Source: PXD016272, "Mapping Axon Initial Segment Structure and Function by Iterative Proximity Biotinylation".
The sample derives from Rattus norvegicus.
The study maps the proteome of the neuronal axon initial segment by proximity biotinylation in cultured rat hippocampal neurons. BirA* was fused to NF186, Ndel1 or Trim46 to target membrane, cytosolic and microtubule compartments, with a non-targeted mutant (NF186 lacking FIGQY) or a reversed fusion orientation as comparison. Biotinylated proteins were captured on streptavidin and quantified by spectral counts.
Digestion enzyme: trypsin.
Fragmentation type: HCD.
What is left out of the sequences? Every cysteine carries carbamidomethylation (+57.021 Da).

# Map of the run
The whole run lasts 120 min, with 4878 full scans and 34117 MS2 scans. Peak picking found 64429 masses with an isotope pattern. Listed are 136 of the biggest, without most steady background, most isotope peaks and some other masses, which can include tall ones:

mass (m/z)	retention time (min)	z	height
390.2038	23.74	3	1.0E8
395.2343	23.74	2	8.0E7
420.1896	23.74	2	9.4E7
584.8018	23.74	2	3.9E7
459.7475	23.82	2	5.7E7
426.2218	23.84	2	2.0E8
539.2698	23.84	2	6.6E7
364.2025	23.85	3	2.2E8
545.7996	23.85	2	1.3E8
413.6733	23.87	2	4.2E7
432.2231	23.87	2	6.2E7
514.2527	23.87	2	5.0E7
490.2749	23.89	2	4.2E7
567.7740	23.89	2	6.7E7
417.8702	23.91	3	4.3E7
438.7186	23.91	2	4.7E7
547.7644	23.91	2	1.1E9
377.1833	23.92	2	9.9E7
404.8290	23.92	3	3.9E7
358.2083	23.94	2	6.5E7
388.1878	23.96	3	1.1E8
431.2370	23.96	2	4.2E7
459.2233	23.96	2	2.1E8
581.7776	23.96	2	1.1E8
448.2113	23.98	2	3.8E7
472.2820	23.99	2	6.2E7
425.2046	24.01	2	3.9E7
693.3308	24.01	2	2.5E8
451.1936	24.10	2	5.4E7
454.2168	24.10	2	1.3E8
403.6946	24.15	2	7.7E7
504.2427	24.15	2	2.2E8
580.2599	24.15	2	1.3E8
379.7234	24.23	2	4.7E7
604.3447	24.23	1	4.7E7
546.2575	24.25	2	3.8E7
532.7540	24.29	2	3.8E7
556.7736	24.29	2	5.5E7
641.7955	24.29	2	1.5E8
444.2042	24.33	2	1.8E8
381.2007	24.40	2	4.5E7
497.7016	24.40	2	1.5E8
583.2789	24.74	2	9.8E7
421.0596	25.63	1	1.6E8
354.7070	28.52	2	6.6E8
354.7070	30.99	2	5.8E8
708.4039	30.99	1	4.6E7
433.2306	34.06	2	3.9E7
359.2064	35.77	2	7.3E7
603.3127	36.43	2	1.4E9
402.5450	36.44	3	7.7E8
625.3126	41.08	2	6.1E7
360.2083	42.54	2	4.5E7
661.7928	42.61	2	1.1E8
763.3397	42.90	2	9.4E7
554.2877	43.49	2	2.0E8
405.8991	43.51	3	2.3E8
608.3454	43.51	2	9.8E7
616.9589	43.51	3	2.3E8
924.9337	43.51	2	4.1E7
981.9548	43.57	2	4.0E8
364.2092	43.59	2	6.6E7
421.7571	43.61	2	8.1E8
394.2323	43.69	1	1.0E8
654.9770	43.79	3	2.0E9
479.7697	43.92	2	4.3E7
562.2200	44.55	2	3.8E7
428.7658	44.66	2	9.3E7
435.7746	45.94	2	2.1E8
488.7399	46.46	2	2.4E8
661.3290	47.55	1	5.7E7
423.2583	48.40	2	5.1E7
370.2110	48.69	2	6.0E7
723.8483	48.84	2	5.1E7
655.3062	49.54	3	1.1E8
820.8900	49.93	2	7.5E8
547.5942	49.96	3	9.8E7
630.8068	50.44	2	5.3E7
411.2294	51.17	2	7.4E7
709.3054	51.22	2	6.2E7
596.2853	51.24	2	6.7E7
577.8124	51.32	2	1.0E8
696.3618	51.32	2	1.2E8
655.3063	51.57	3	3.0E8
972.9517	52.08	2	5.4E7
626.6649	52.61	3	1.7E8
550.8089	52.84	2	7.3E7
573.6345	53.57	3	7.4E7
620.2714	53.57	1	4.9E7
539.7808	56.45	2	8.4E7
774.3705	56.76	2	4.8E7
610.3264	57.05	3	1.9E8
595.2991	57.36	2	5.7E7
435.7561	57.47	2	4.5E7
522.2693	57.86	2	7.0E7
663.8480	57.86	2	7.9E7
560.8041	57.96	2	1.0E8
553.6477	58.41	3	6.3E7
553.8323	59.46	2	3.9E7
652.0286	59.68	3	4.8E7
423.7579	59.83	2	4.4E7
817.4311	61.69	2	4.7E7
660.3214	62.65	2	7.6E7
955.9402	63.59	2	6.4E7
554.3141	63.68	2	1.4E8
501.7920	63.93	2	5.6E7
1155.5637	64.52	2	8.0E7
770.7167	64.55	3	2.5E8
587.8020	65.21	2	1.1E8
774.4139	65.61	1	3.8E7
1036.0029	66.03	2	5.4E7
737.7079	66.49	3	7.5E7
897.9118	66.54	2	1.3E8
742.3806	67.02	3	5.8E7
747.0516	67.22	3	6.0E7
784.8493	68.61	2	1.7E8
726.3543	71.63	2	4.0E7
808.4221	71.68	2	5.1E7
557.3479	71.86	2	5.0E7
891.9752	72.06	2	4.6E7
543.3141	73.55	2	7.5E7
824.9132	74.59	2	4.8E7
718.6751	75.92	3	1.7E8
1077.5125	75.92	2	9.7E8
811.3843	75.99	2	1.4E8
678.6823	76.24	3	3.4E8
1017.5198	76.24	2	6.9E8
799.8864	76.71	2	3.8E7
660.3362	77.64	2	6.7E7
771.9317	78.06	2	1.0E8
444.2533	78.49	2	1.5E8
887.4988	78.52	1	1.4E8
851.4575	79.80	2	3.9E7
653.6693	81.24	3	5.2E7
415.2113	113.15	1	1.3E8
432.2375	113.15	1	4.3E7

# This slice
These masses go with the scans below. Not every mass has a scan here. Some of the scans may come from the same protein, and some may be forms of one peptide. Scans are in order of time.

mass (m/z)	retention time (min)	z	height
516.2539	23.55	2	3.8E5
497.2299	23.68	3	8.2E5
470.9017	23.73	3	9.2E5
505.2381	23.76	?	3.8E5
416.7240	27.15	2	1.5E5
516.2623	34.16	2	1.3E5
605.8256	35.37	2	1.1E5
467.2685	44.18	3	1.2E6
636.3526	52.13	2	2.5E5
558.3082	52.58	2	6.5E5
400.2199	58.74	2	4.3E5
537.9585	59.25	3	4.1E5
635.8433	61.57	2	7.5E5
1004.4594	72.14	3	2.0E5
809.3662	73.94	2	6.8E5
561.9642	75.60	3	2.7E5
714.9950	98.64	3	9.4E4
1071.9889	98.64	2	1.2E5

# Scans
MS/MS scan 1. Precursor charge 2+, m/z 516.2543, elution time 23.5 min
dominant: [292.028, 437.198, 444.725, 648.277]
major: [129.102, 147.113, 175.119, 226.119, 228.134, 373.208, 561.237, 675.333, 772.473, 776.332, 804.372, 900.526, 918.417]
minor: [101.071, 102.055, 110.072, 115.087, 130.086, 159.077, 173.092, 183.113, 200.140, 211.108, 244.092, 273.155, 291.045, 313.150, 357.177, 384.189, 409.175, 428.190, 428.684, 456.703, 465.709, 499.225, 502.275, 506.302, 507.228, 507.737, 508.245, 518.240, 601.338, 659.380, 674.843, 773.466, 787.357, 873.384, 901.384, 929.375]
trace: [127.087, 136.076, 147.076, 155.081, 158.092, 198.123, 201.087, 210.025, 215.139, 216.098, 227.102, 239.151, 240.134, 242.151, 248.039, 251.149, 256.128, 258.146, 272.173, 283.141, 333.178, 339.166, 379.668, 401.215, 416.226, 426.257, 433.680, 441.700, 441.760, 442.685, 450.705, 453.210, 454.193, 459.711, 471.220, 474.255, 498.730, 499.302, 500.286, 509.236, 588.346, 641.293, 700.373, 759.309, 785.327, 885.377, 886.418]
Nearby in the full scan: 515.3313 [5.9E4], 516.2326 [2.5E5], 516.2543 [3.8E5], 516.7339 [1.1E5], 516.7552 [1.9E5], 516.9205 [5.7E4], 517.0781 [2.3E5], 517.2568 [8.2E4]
Interpreted peaks: immonium E 102.055, y1-H2O 129.102, y1-NH3 130.086, y1 147.113, a2 200.140, b2-NH3 211.108, b2 228.134, y2-H2O 258.146, b3-H2O 339.166, b3 357.177, y3 373.208, y8-H2O^2+ 450.705, b4-H2O 453.210, b4-NH3 454.193, y8^2+ 459.711, b4 471.220, y4 474.255, p-NH3^2+ 507.737, b6-H2O 641.293, y6 675.333, y7 804.372, y8-NH3 901.384, y8 918.417
Peptide matches:
#1 LNENSTPEK (0.99)
From: Sodium channel protein type 2 subunit alpha (Scn2a, P04775)

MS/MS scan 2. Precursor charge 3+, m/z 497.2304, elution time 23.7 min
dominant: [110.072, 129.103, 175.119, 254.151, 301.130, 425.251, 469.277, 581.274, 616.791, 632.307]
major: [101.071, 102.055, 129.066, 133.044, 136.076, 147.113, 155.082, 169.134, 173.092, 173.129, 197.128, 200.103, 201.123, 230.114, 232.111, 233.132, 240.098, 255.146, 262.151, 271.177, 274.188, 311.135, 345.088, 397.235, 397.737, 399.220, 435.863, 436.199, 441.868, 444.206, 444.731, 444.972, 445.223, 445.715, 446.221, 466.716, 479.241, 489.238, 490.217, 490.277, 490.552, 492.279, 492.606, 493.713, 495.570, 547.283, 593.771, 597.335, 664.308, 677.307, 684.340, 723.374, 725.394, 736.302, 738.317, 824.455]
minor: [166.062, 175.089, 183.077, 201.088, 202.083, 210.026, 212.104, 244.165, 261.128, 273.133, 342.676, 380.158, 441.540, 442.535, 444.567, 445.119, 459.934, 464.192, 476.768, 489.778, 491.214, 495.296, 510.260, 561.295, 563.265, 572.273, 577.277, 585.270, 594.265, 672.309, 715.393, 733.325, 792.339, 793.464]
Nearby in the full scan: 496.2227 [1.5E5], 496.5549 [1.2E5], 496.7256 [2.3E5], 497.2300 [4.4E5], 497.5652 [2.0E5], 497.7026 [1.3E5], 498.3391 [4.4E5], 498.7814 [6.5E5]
Interpreted peaks: immonium Q 101.071, a1 102.055, y1 175.119, a2 230.114, b2-H2O 240.098, y2 274.188, b3-H2O 311.135, y8-H2O^2+ 479.241, y5-NH3 572.273, y10^2+ 581.274, y11^2+ 616.791, y12-NH3^2+ 672.309
Peptide matches:
#1 EQAGEEEKEDAVR (0.90)
From: Sodium channel protein type 2 subunit alpha (Scn2a, P04775)

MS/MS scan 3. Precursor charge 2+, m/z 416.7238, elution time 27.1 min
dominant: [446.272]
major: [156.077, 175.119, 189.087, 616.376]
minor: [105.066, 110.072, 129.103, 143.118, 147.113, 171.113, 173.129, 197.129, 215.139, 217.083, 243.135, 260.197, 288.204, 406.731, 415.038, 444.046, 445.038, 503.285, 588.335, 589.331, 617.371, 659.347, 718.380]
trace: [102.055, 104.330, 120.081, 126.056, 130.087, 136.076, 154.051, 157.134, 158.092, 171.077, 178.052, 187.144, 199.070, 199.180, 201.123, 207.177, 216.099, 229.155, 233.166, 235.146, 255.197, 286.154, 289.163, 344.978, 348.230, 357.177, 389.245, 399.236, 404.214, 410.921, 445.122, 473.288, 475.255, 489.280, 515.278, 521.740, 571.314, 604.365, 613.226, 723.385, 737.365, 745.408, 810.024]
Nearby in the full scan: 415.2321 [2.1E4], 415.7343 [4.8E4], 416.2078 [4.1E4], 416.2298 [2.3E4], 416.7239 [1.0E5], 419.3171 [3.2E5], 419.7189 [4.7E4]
Interpreted peaks: immonium E 102.055, y1-H2O 129.103, y1-NH3 130.087, y1 147.113, a2 189.087, b2-H2O 199.070, b2 217.083, y4-H2O^2+ 243.135, y2 260.197, y3 389.245, y4 503.285, y5 616.376, y6 745.408
Peptide matches:
#1 SELNEIK (0.99)
From: Peptidyl-prolyl cis-trans isomerase G (Ppig, O55035)

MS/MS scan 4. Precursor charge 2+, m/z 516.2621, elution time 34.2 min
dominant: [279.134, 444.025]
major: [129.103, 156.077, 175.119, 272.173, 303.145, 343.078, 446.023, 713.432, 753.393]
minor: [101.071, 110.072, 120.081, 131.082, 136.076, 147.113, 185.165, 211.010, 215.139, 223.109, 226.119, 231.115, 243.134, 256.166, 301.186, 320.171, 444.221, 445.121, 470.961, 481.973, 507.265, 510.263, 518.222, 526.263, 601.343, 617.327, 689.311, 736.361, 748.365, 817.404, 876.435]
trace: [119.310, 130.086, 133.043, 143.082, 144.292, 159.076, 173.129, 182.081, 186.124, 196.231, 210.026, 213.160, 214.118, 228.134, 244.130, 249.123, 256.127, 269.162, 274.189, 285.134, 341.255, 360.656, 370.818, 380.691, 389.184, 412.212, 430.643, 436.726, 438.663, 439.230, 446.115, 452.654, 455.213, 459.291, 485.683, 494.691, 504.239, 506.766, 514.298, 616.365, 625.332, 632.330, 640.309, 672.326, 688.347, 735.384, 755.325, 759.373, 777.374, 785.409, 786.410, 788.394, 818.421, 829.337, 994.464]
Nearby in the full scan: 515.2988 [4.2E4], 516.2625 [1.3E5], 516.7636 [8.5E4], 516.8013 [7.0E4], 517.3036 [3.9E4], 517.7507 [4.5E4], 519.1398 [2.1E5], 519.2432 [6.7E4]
Interpreted peaks: immonium Q 101.071, immonium Y 136.076, y1 182.081, b2-H2O 226.119, b2 244.130, y2 279.134, y3-H2O 389.184, int(NVQP) 439.230, b5 526.263, b6 625.332, b7-H2O 735.384, b7-NH3 736.361, b7 753.393, y7 788.394
Peptide matches:
#1 DKPANVQPY (0.99)
From: Cytoplasmic FMR1-interacting protein (Cyfip2, A0A0G2JT63)

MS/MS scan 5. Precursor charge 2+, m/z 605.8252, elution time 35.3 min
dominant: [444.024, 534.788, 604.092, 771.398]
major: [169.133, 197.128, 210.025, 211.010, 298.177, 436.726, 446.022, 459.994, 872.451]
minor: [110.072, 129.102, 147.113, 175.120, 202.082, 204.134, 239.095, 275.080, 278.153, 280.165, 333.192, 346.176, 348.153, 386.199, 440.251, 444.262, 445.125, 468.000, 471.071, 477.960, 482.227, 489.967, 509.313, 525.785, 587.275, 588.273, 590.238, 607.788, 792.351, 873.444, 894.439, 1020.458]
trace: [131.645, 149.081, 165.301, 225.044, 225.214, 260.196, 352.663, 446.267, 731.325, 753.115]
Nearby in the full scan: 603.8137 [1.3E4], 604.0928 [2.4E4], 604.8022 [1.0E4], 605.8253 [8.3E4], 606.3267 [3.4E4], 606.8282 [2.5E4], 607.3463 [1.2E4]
Interpreted peaks: y1 175.120, int(PVT-H2O) 280.165, int(PVT) 298.177, y7^2+ 386.199, y8^2+ 436.726, b5 440.251, y4 444.262, y10-H2O^2+ 525.785, y10^2+ 534.788, y7 771.398, y8 872.451
Peptide matches:
#1 AAPVTPTEPATR (0.90)
From: Guanine nucleotide-binding protein G(s) subunit alpha isoforms XLas (Gnas, Q63803)

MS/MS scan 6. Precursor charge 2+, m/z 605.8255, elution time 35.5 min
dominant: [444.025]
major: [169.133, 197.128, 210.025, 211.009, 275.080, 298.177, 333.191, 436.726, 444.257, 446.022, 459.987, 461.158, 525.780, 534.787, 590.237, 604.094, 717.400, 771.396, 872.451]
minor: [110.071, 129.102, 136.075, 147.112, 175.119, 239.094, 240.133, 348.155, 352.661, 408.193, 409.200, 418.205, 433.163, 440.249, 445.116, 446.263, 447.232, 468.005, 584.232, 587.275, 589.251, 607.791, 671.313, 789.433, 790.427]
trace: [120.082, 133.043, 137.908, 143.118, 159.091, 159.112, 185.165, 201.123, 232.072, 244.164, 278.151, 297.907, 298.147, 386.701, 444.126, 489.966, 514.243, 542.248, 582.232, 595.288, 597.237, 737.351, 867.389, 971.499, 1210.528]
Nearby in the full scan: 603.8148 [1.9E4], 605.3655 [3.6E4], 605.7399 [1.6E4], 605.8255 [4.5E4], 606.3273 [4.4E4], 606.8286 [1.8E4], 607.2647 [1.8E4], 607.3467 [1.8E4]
The same precursor as scan 5 and at about the same time. The peaks in common include scan 5's b5, y1, y4, y7, y8, y8^2+ and y10^2+.
Interpreted peaks: y1 175.119, b3 240.133, int(PVT) 298.177, y8^2+ 436.726, b5 440.249, y4 444.257, y10-H2O^2+ 525.780, y10^2+ 534.787, y7 771.396, y8 872.451
Peptide matches:
#1 AAPVTPTEPATR (0.99)
From: Guanine nucleotide-binding protein G(s) subunit alpha isoforms XLas (Gnas, Q63803)

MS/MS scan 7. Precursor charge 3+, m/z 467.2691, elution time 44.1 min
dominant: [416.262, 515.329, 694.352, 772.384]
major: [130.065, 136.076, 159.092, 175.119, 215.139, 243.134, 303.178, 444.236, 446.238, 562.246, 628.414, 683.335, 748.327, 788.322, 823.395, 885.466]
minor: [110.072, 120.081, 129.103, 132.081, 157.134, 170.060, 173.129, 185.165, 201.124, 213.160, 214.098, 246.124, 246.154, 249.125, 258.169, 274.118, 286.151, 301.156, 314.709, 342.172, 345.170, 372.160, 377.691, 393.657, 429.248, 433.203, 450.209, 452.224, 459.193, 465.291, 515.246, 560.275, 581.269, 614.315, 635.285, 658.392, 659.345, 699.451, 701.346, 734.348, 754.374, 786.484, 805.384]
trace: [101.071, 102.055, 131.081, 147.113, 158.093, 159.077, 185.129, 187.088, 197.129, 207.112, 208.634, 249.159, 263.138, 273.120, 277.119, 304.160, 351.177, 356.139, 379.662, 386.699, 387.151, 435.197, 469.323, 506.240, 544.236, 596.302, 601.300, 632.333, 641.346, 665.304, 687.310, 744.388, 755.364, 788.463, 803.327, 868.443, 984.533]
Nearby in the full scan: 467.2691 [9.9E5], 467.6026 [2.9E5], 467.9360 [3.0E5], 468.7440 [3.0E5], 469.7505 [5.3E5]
Interpreted peaks: immonium Q 101.071, immonium E 102.055, b2-H2O^2+ 120.081, int(SA-CO) 131.081, int(AI-CO) 157.134, y1-NH3 158.093, int(SA) 159.077, y1 175.119, int(AI) 185.129, int(IV-CO) 185.165, y3^2+ 208.634, int(IV) 213.160, y4^2+ 258.169, y2-NH3 286.151, y2 303.178, y5^2+ 314.709, b6-H2O^2+ 342.172, b6^2+ 351.177, b7-H2O^2+ 377.691, b7^2+ 386.699, int(QEE) 387.151, y3 416.262, b4 515.246, y4 515.329, b5-H2O 596.302, b5 614.315, y5 628.414, b6-H2O 683.335, y6 699.451, b6 701.346, a7 744.388, b7-H2O 754.374, b7-NH3 755.364, b7 772.384, y7 786.484, b8-NH3 868.443, b8 885.466, b9 984.533
Peptide matches:
#1 KQEEVSAIVIQR (0.99)
From: Sodium channel protein type 2 subunit alpha (Scn2a, P04775)

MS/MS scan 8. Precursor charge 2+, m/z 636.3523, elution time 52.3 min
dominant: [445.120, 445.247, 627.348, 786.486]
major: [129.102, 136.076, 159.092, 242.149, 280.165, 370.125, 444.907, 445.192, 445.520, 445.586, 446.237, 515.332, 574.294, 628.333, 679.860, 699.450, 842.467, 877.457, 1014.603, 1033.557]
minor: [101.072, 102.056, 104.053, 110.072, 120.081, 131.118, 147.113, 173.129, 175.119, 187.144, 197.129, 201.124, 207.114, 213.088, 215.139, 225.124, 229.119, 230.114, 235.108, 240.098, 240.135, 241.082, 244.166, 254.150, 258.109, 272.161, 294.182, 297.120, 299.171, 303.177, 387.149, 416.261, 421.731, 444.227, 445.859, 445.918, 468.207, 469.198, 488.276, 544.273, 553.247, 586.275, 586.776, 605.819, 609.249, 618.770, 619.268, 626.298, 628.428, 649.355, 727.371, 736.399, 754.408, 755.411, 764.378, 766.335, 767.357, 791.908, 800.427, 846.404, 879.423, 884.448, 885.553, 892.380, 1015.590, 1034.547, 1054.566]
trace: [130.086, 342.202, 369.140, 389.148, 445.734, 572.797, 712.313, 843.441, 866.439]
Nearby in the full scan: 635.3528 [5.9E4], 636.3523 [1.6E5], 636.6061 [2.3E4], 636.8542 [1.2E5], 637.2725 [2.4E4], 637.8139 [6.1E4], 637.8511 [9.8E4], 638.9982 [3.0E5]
Relative to scan 7, the neutral mass is about 128.10 Da lighter. The peaks in common include scan 7's y1, y2, y3, y4, y6 and y7. Shifted by that mass: that scan's b4 to 387.149 (b3 here).
Interpreted peaks: a1 101.072, immonium E 102.056, y1 175.119, a2 230.114, b2-H2O 240.098, b2-NH3 241.082, int(SAI-H2O) 254.150, b2 258.109, int(SAI) 272.161, y2 303.177, b3-H2O 369.140, b3-NH3 370.125, b3 387.149, y3 416.261, int(EEVS) 445.192, b4-H2O 468.207, b4-NH3 469.198, y4 515.332, p-H2O^2+ 627.348, y6 699.450, y7 786.486, y8 885.553, y9 1014.603
Peptide matches:
#1 QEEVSAIVIQR (0.98)
From: Sodium channel protein type 2 subunit alpha (Scn2a, P04775)

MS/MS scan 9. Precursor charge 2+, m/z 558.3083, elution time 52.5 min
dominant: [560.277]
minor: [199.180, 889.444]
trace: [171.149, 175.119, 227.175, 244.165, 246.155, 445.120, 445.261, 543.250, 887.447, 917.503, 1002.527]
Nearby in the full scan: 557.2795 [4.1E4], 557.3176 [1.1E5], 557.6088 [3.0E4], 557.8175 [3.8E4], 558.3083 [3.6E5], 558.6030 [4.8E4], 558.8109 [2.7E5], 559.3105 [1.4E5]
Interpreted peaks: a2 199.180, b2 227.175, y2 244.165, y8 889.444, y9 1002.527
Peptide matches:
#1 ILSCGELVPK (0.90)
From: Peptidyl-prolyl cis-trans isomerase G (Ppig, O55035)

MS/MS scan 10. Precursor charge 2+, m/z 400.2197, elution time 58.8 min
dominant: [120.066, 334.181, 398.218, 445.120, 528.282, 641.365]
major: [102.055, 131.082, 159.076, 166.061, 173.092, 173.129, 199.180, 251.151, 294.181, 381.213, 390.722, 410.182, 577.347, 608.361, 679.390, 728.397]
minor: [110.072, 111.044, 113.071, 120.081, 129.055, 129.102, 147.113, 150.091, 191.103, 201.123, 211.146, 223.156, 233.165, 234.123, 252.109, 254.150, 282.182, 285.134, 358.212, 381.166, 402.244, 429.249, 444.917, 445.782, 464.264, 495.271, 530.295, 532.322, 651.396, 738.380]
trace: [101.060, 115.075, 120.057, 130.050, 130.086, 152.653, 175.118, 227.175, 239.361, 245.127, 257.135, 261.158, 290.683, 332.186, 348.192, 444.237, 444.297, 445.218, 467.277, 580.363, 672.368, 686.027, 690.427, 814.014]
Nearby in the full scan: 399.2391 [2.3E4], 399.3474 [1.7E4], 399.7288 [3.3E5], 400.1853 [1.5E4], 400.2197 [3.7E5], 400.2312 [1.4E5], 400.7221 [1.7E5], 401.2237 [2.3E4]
Interpreted peaks: immonium F 120.081, y1-H2O 129.102, y1-NH3 130.086, a2 131.082, y1 147.113, b2 159.076, b3-H2O 254.150, y2 294.181, int(SLF) 348.192, y3 381.213, y4 528.282, y5 641.365, y6 728.397
Peptide matches:
#1 ASLFSFK (0.99)
From: a variant or close relative of Sodium channel protein type 2 subunit alpha (Scn2a, P04775)

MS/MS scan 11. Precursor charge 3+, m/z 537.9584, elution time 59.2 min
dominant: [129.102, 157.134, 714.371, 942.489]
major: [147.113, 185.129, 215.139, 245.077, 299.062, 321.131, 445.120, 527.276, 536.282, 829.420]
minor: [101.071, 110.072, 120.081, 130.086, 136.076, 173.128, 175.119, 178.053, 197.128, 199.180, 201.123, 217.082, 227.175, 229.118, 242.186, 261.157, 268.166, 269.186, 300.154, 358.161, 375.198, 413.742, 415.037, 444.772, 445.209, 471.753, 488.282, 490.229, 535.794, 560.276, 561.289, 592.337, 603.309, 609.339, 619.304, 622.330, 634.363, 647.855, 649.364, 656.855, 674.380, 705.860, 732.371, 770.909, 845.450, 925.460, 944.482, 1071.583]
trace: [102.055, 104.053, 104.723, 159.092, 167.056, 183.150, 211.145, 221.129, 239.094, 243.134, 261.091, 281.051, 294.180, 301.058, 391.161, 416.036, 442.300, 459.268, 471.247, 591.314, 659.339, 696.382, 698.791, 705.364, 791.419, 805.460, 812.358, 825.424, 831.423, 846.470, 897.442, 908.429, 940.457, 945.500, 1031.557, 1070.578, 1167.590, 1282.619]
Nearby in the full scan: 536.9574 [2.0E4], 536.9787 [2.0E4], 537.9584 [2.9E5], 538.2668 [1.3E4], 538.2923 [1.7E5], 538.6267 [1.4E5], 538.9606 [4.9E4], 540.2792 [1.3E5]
Interpreted peaks: immonium E 102.055, y1-H2O 129.102, y1-NH3 130.086, y1 147.113, a2 157.134, int(PL-CO) 183.150, b2 185.129, int(LD-CO) 201.123, int(PL) 211.145, int(EI-CO) 215.139, int(DE-CO) 217.082, int(LD) 229.118, int(IK) 242.186, int(EI) 243.134, int(DE) 245.077, y2 261.157, b3 300.154, y6-NH3^2+ 358.161, y3 375.198, int(LDEI) 471.247, y8^2+ 471.753, y4 488.282, y9-NH3^2+ 527.276, y9^2+ 535.794, y10^2+ 592.337, y5 603.309, y11-H2O^2+ 647.855, y11^2+ 656.855, y12-H2O^2+ 705.364, y12-NH3^2+ 705.860, y12^2+ 714.371, y13^2+ 770.909, y8-NH3 925.460, y8 942.489, y9 1070.578
Peptide matches:
#1 ALDEIKPLEDLNNK (0.99)
From: Sodium channel protein type 2 subunit alpha (Scn2a, P04775)

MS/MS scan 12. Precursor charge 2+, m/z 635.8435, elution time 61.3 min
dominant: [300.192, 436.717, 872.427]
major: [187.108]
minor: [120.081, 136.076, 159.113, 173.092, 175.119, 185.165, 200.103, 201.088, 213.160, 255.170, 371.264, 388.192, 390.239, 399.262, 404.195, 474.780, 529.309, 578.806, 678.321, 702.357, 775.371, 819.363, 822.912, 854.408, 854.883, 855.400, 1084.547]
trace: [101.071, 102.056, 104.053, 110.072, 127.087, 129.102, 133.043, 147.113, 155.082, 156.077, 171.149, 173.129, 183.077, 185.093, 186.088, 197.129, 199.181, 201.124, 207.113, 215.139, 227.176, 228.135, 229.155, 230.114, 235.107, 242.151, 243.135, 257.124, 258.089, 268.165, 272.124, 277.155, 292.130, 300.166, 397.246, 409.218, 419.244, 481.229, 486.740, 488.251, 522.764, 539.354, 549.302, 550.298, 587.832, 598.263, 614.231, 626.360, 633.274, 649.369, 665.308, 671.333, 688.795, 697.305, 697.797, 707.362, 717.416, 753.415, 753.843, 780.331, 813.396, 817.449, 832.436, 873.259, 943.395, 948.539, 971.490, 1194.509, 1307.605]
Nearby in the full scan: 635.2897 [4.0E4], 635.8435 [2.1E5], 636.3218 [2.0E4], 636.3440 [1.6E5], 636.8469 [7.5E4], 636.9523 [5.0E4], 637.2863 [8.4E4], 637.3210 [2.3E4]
Interpreted peaks: immonium F 120.081, int(PG-CO) 127.087, int(PG) 155.082, a2 159.113, y1 175.119, int(VL-CO) 185.165, b2 187.108, int(VP) 197.129, int(SF-CO) 207.113, int(VL) 213.160, int(SF) 235.107, b3 300.192, a4 371.264, y7^2+ 388.192, b4 399.262, y3 409.218, y8^2+ 436.717, y6 678.321, y7 775.371, y8-H2O 854.408, y8-NH3 855.400, y8 872.427, y9 971.490
Peptide matches:
#1 SVLVPPGPDSFR (0.99)
From: Sodium channel protein type 2 subunit alpha (Scn2a, P04775)

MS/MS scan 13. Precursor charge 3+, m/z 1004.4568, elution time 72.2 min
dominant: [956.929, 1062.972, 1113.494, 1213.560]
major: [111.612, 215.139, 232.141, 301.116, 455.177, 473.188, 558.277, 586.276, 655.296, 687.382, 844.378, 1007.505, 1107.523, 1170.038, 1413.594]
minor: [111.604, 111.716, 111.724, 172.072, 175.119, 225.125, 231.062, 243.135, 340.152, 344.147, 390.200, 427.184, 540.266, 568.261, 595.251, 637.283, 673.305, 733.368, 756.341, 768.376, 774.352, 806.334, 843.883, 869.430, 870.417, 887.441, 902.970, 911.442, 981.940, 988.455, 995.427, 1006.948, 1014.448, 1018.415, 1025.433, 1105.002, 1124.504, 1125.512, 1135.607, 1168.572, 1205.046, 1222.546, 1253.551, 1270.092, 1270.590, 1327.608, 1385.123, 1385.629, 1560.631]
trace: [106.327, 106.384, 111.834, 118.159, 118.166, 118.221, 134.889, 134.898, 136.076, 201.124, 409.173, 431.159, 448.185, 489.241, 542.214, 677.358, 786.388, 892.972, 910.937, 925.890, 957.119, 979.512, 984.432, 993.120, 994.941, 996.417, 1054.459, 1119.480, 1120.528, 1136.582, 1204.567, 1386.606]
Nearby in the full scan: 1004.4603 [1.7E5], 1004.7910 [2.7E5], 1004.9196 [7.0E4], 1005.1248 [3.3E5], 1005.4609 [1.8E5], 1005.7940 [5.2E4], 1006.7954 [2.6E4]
Interpreted peaks: immonium Y 136.076, y1 175.119, int(IS) 201.124, a2 215.139, b2-H2O 225.125, int(DD) 231.062, b2 243.135, b3-H2O 340.152, int(LDD) 344.147, b4-H2O 455.177, b4 473.188, y4 489.241, a5 558.277, b5-H2O 568.261, b5 586.276, int(PDPEPT) 637.283, b6-H2O 655.296, b6 673.305, y6 733.368, b7-H2O 768.376, b7 786.388, y14^2+ 843.883, y14^2+ 13C 844.378, b8-H2O 869.430, b8 887.441, y16^2+ 956.929, y17^2+ 1014.448, y18-NH3^2+ 1054.459, y18^2+ 1062.972, y9 1107.523, y19^2+ 1113.494, y20^2+ 1170.038, y21-NH3^2+ 1205.046, y21^2+ 1213.560, y10 1222.546, b22-NH3^2+ 1253.551, y22^2+ 1270.092, y23^2+ 1327.608, y24^2+ 1385.123, y24^2+ 13C 1385.629
Peptide matches:
#1 ELDDISLTPDPEPTHEDPNYLMANER (0.99)
From: Protein RUFY3 (Rufy3, Q5FVJ0)

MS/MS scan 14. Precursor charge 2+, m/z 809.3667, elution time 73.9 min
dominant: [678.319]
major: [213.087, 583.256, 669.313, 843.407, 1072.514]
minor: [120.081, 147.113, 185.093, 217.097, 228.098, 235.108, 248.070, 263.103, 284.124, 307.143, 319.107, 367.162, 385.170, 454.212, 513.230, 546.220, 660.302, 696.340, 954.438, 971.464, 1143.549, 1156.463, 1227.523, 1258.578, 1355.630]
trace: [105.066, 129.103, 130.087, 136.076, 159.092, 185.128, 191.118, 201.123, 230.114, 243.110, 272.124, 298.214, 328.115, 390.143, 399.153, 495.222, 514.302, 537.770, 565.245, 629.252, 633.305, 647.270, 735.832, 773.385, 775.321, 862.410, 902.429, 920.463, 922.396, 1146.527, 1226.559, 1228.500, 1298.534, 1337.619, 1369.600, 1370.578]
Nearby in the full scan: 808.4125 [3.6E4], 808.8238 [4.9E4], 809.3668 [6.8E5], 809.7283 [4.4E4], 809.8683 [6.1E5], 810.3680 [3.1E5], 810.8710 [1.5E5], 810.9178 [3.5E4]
Interpreted peaks: immonium F 120.081, y1-H2O 129.103, y1-NH3 130.087, y1 147.113, int(DP-CO) 185.093, int(DP) 213.087, int(TQ) 230.114, a2 235.108, b2 263.103, int(PDA) 284.124, y2 307.143, int(DPD) 328.115, int(PDAT) 385.170, int(DPDA) 399.153, y3 454.212, int(PDATQ) 513.230, b5 546.220, y4-H2O 565.245, y4 583.256, b6-H2O 629.252, b6 647.270, int(PDATQF) 660.302, y11-H2O^2+ 669.313, y11^2+ 678.319, y5 696.340, y12^2+ 735.832, b7 775.321, y6 843.407, b8 922.396, y7-NH3 954.438, y7 971.464, y8 1072.514, y9 1143.549, y10 1258.578, y11-H2O 1337.619, y11 1355.630
Peptide matches:
#1 FDPDATQFIEFCK (0.99)
From: Sodium channel protein type 2 subunit alpha (Scn2a, P04775) (or a close relative)

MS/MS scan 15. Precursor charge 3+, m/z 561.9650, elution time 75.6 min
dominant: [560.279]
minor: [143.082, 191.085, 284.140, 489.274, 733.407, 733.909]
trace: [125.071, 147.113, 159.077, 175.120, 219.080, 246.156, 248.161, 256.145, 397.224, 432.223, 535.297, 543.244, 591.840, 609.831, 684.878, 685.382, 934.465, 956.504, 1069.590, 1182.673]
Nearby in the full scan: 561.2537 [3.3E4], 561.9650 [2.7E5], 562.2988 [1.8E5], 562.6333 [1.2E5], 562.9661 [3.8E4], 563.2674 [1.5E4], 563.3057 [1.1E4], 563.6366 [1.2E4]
Interpreted peaks: y1 147.113, a2 191.085, b2 219.080, y2 248.161, y12^3+ 489.274, y9^2+ 535.297, y10^2+ 591.840, y11^2+ 684.878, y11^2+ 13C 685.382, y12^2+ 733.407, y12^2+ 13C 733.909, y8 956.504, y9 1069.590, y10 1182.673
Peptide matches:
#1 SMPWILTDHILETK (0.99)
From: Cytoplasmic FMR1-interacting protein (Cyfip2, A0A0G2JT63)

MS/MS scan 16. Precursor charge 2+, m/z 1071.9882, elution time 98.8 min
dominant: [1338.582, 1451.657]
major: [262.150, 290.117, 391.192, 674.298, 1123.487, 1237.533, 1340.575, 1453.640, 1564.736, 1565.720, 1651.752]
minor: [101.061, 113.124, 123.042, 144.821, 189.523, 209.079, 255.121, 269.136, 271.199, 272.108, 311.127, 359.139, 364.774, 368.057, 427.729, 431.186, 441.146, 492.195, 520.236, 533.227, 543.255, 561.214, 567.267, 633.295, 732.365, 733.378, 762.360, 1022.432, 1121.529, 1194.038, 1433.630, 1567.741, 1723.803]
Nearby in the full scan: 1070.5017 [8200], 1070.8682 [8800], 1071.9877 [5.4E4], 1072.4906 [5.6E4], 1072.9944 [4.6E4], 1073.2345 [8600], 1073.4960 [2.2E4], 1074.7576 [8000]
Interpreted peaks: y2 262.150, b3-H2O 272.108, b3 290.117, y3 391.192, b5 492.195, y4 520.236, b6-H2O 561.214, b7-H2O 674.298, y6 762.360, y8 1022.432, b11 1121.529, y9 1123.487, y10 1237.533, y11 1338.582, y12-H2O 1433.630, y12 1451.657, y13 1564.736
Peptide matches:
#1 AMSMASILTNTMEELEESR (0.99)
From: Sodium channel protein type 2 subunit alpha (Scn2a, P04775)

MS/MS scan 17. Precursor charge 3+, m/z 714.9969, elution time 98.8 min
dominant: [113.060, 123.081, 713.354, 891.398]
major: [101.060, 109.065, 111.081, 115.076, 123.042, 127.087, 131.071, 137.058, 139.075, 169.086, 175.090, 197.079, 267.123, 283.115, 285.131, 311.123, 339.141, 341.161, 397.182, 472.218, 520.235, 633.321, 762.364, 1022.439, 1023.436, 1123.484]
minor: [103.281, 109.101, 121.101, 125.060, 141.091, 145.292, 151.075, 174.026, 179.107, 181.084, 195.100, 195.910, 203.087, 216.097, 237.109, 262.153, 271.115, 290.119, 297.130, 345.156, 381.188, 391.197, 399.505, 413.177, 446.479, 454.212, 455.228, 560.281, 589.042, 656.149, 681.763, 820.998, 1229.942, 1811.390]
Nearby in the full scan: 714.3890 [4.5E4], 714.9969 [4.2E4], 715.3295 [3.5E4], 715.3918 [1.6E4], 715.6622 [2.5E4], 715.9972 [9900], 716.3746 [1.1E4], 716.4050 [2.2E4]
Same neutral mass as scan 16, in a different charge state and at about the same time. Shared peaks include that scan's b3, y2, y3, y4, y6, y8 and y9.
Interpreted peaks: a2 175.090, b2 203.087, y2 262.153, b3 290.119, y3 391.197, y4 520.235, y5 633.321, y6 762.364, y7 891.398, y8 1022.439, y9 1123.484
Peptide matches:
#1 AMSMASILTNTMEELEESR (0.99)
From: Sodium channel protein type 2 subunit alpha (Scn2a, P04775)

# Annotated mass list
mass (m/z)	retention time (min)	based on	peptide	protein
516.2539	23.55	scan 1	LNENSTPEK	Scn2a
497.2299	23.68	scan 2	EQAGEEEKEDAVR	Scn2a
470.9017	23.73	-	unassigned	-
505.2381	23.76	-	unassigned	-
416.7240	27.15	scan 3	SELNEIK	Ppig
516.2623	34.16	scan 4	DKPANVQPY	Cyfip2
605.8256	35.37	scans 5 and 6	AAPVTPTEPATR	Gnas
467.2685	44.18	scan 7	KQEEVSAIVIQR	Scn2a
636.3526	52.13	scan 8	QEEVSAIVIQR	Scn2a
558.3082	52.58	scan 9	ILSCGELVPK	Ppig
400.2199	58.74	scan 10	ASLFSFK	a variant or close relative of Scn2a
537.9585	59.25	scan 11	ALDEIKPLEDLNNK	Scn2a
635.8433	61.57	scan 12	SVLVPPGPDSFR	Scn2a
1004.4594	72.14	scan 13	ELDDISLTPDPEPTHEDPNYLMANER	Rufy3
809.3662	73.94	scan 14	FDPDATQFIEFCK	Scn2a (or a close relative)
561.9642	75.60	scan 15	SMPWILTDHILETK	Cyfip2
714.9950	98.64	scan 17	AMSMASILTNTMEELEESR	Scn2a
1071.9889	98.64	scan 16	AMSMASILTNTMEELEESR	Scn2a

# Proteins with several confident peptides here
- Scans 1, 2, 7, 8, 10, 11, 12, 14, 16 and 17: 9 peptides of Sodium channel protein type 2 subunit alpha (Scn2a, P04775) or of its close relatives.
- Scans 3 and 9: 2 peptides of Peptidyl-prolyl cis-trans isomerase G (Ppig, O55035). These scans cover residues 171-180 and 384-390 of its 752 residues.
- Scans 4 and 15: 2 peptides of Cytoplasmic FMR1-interacting protein (Cyfip2, A0A0G2JT63). These scans cover residues 667-680 and 902-910 of its 1278 residues.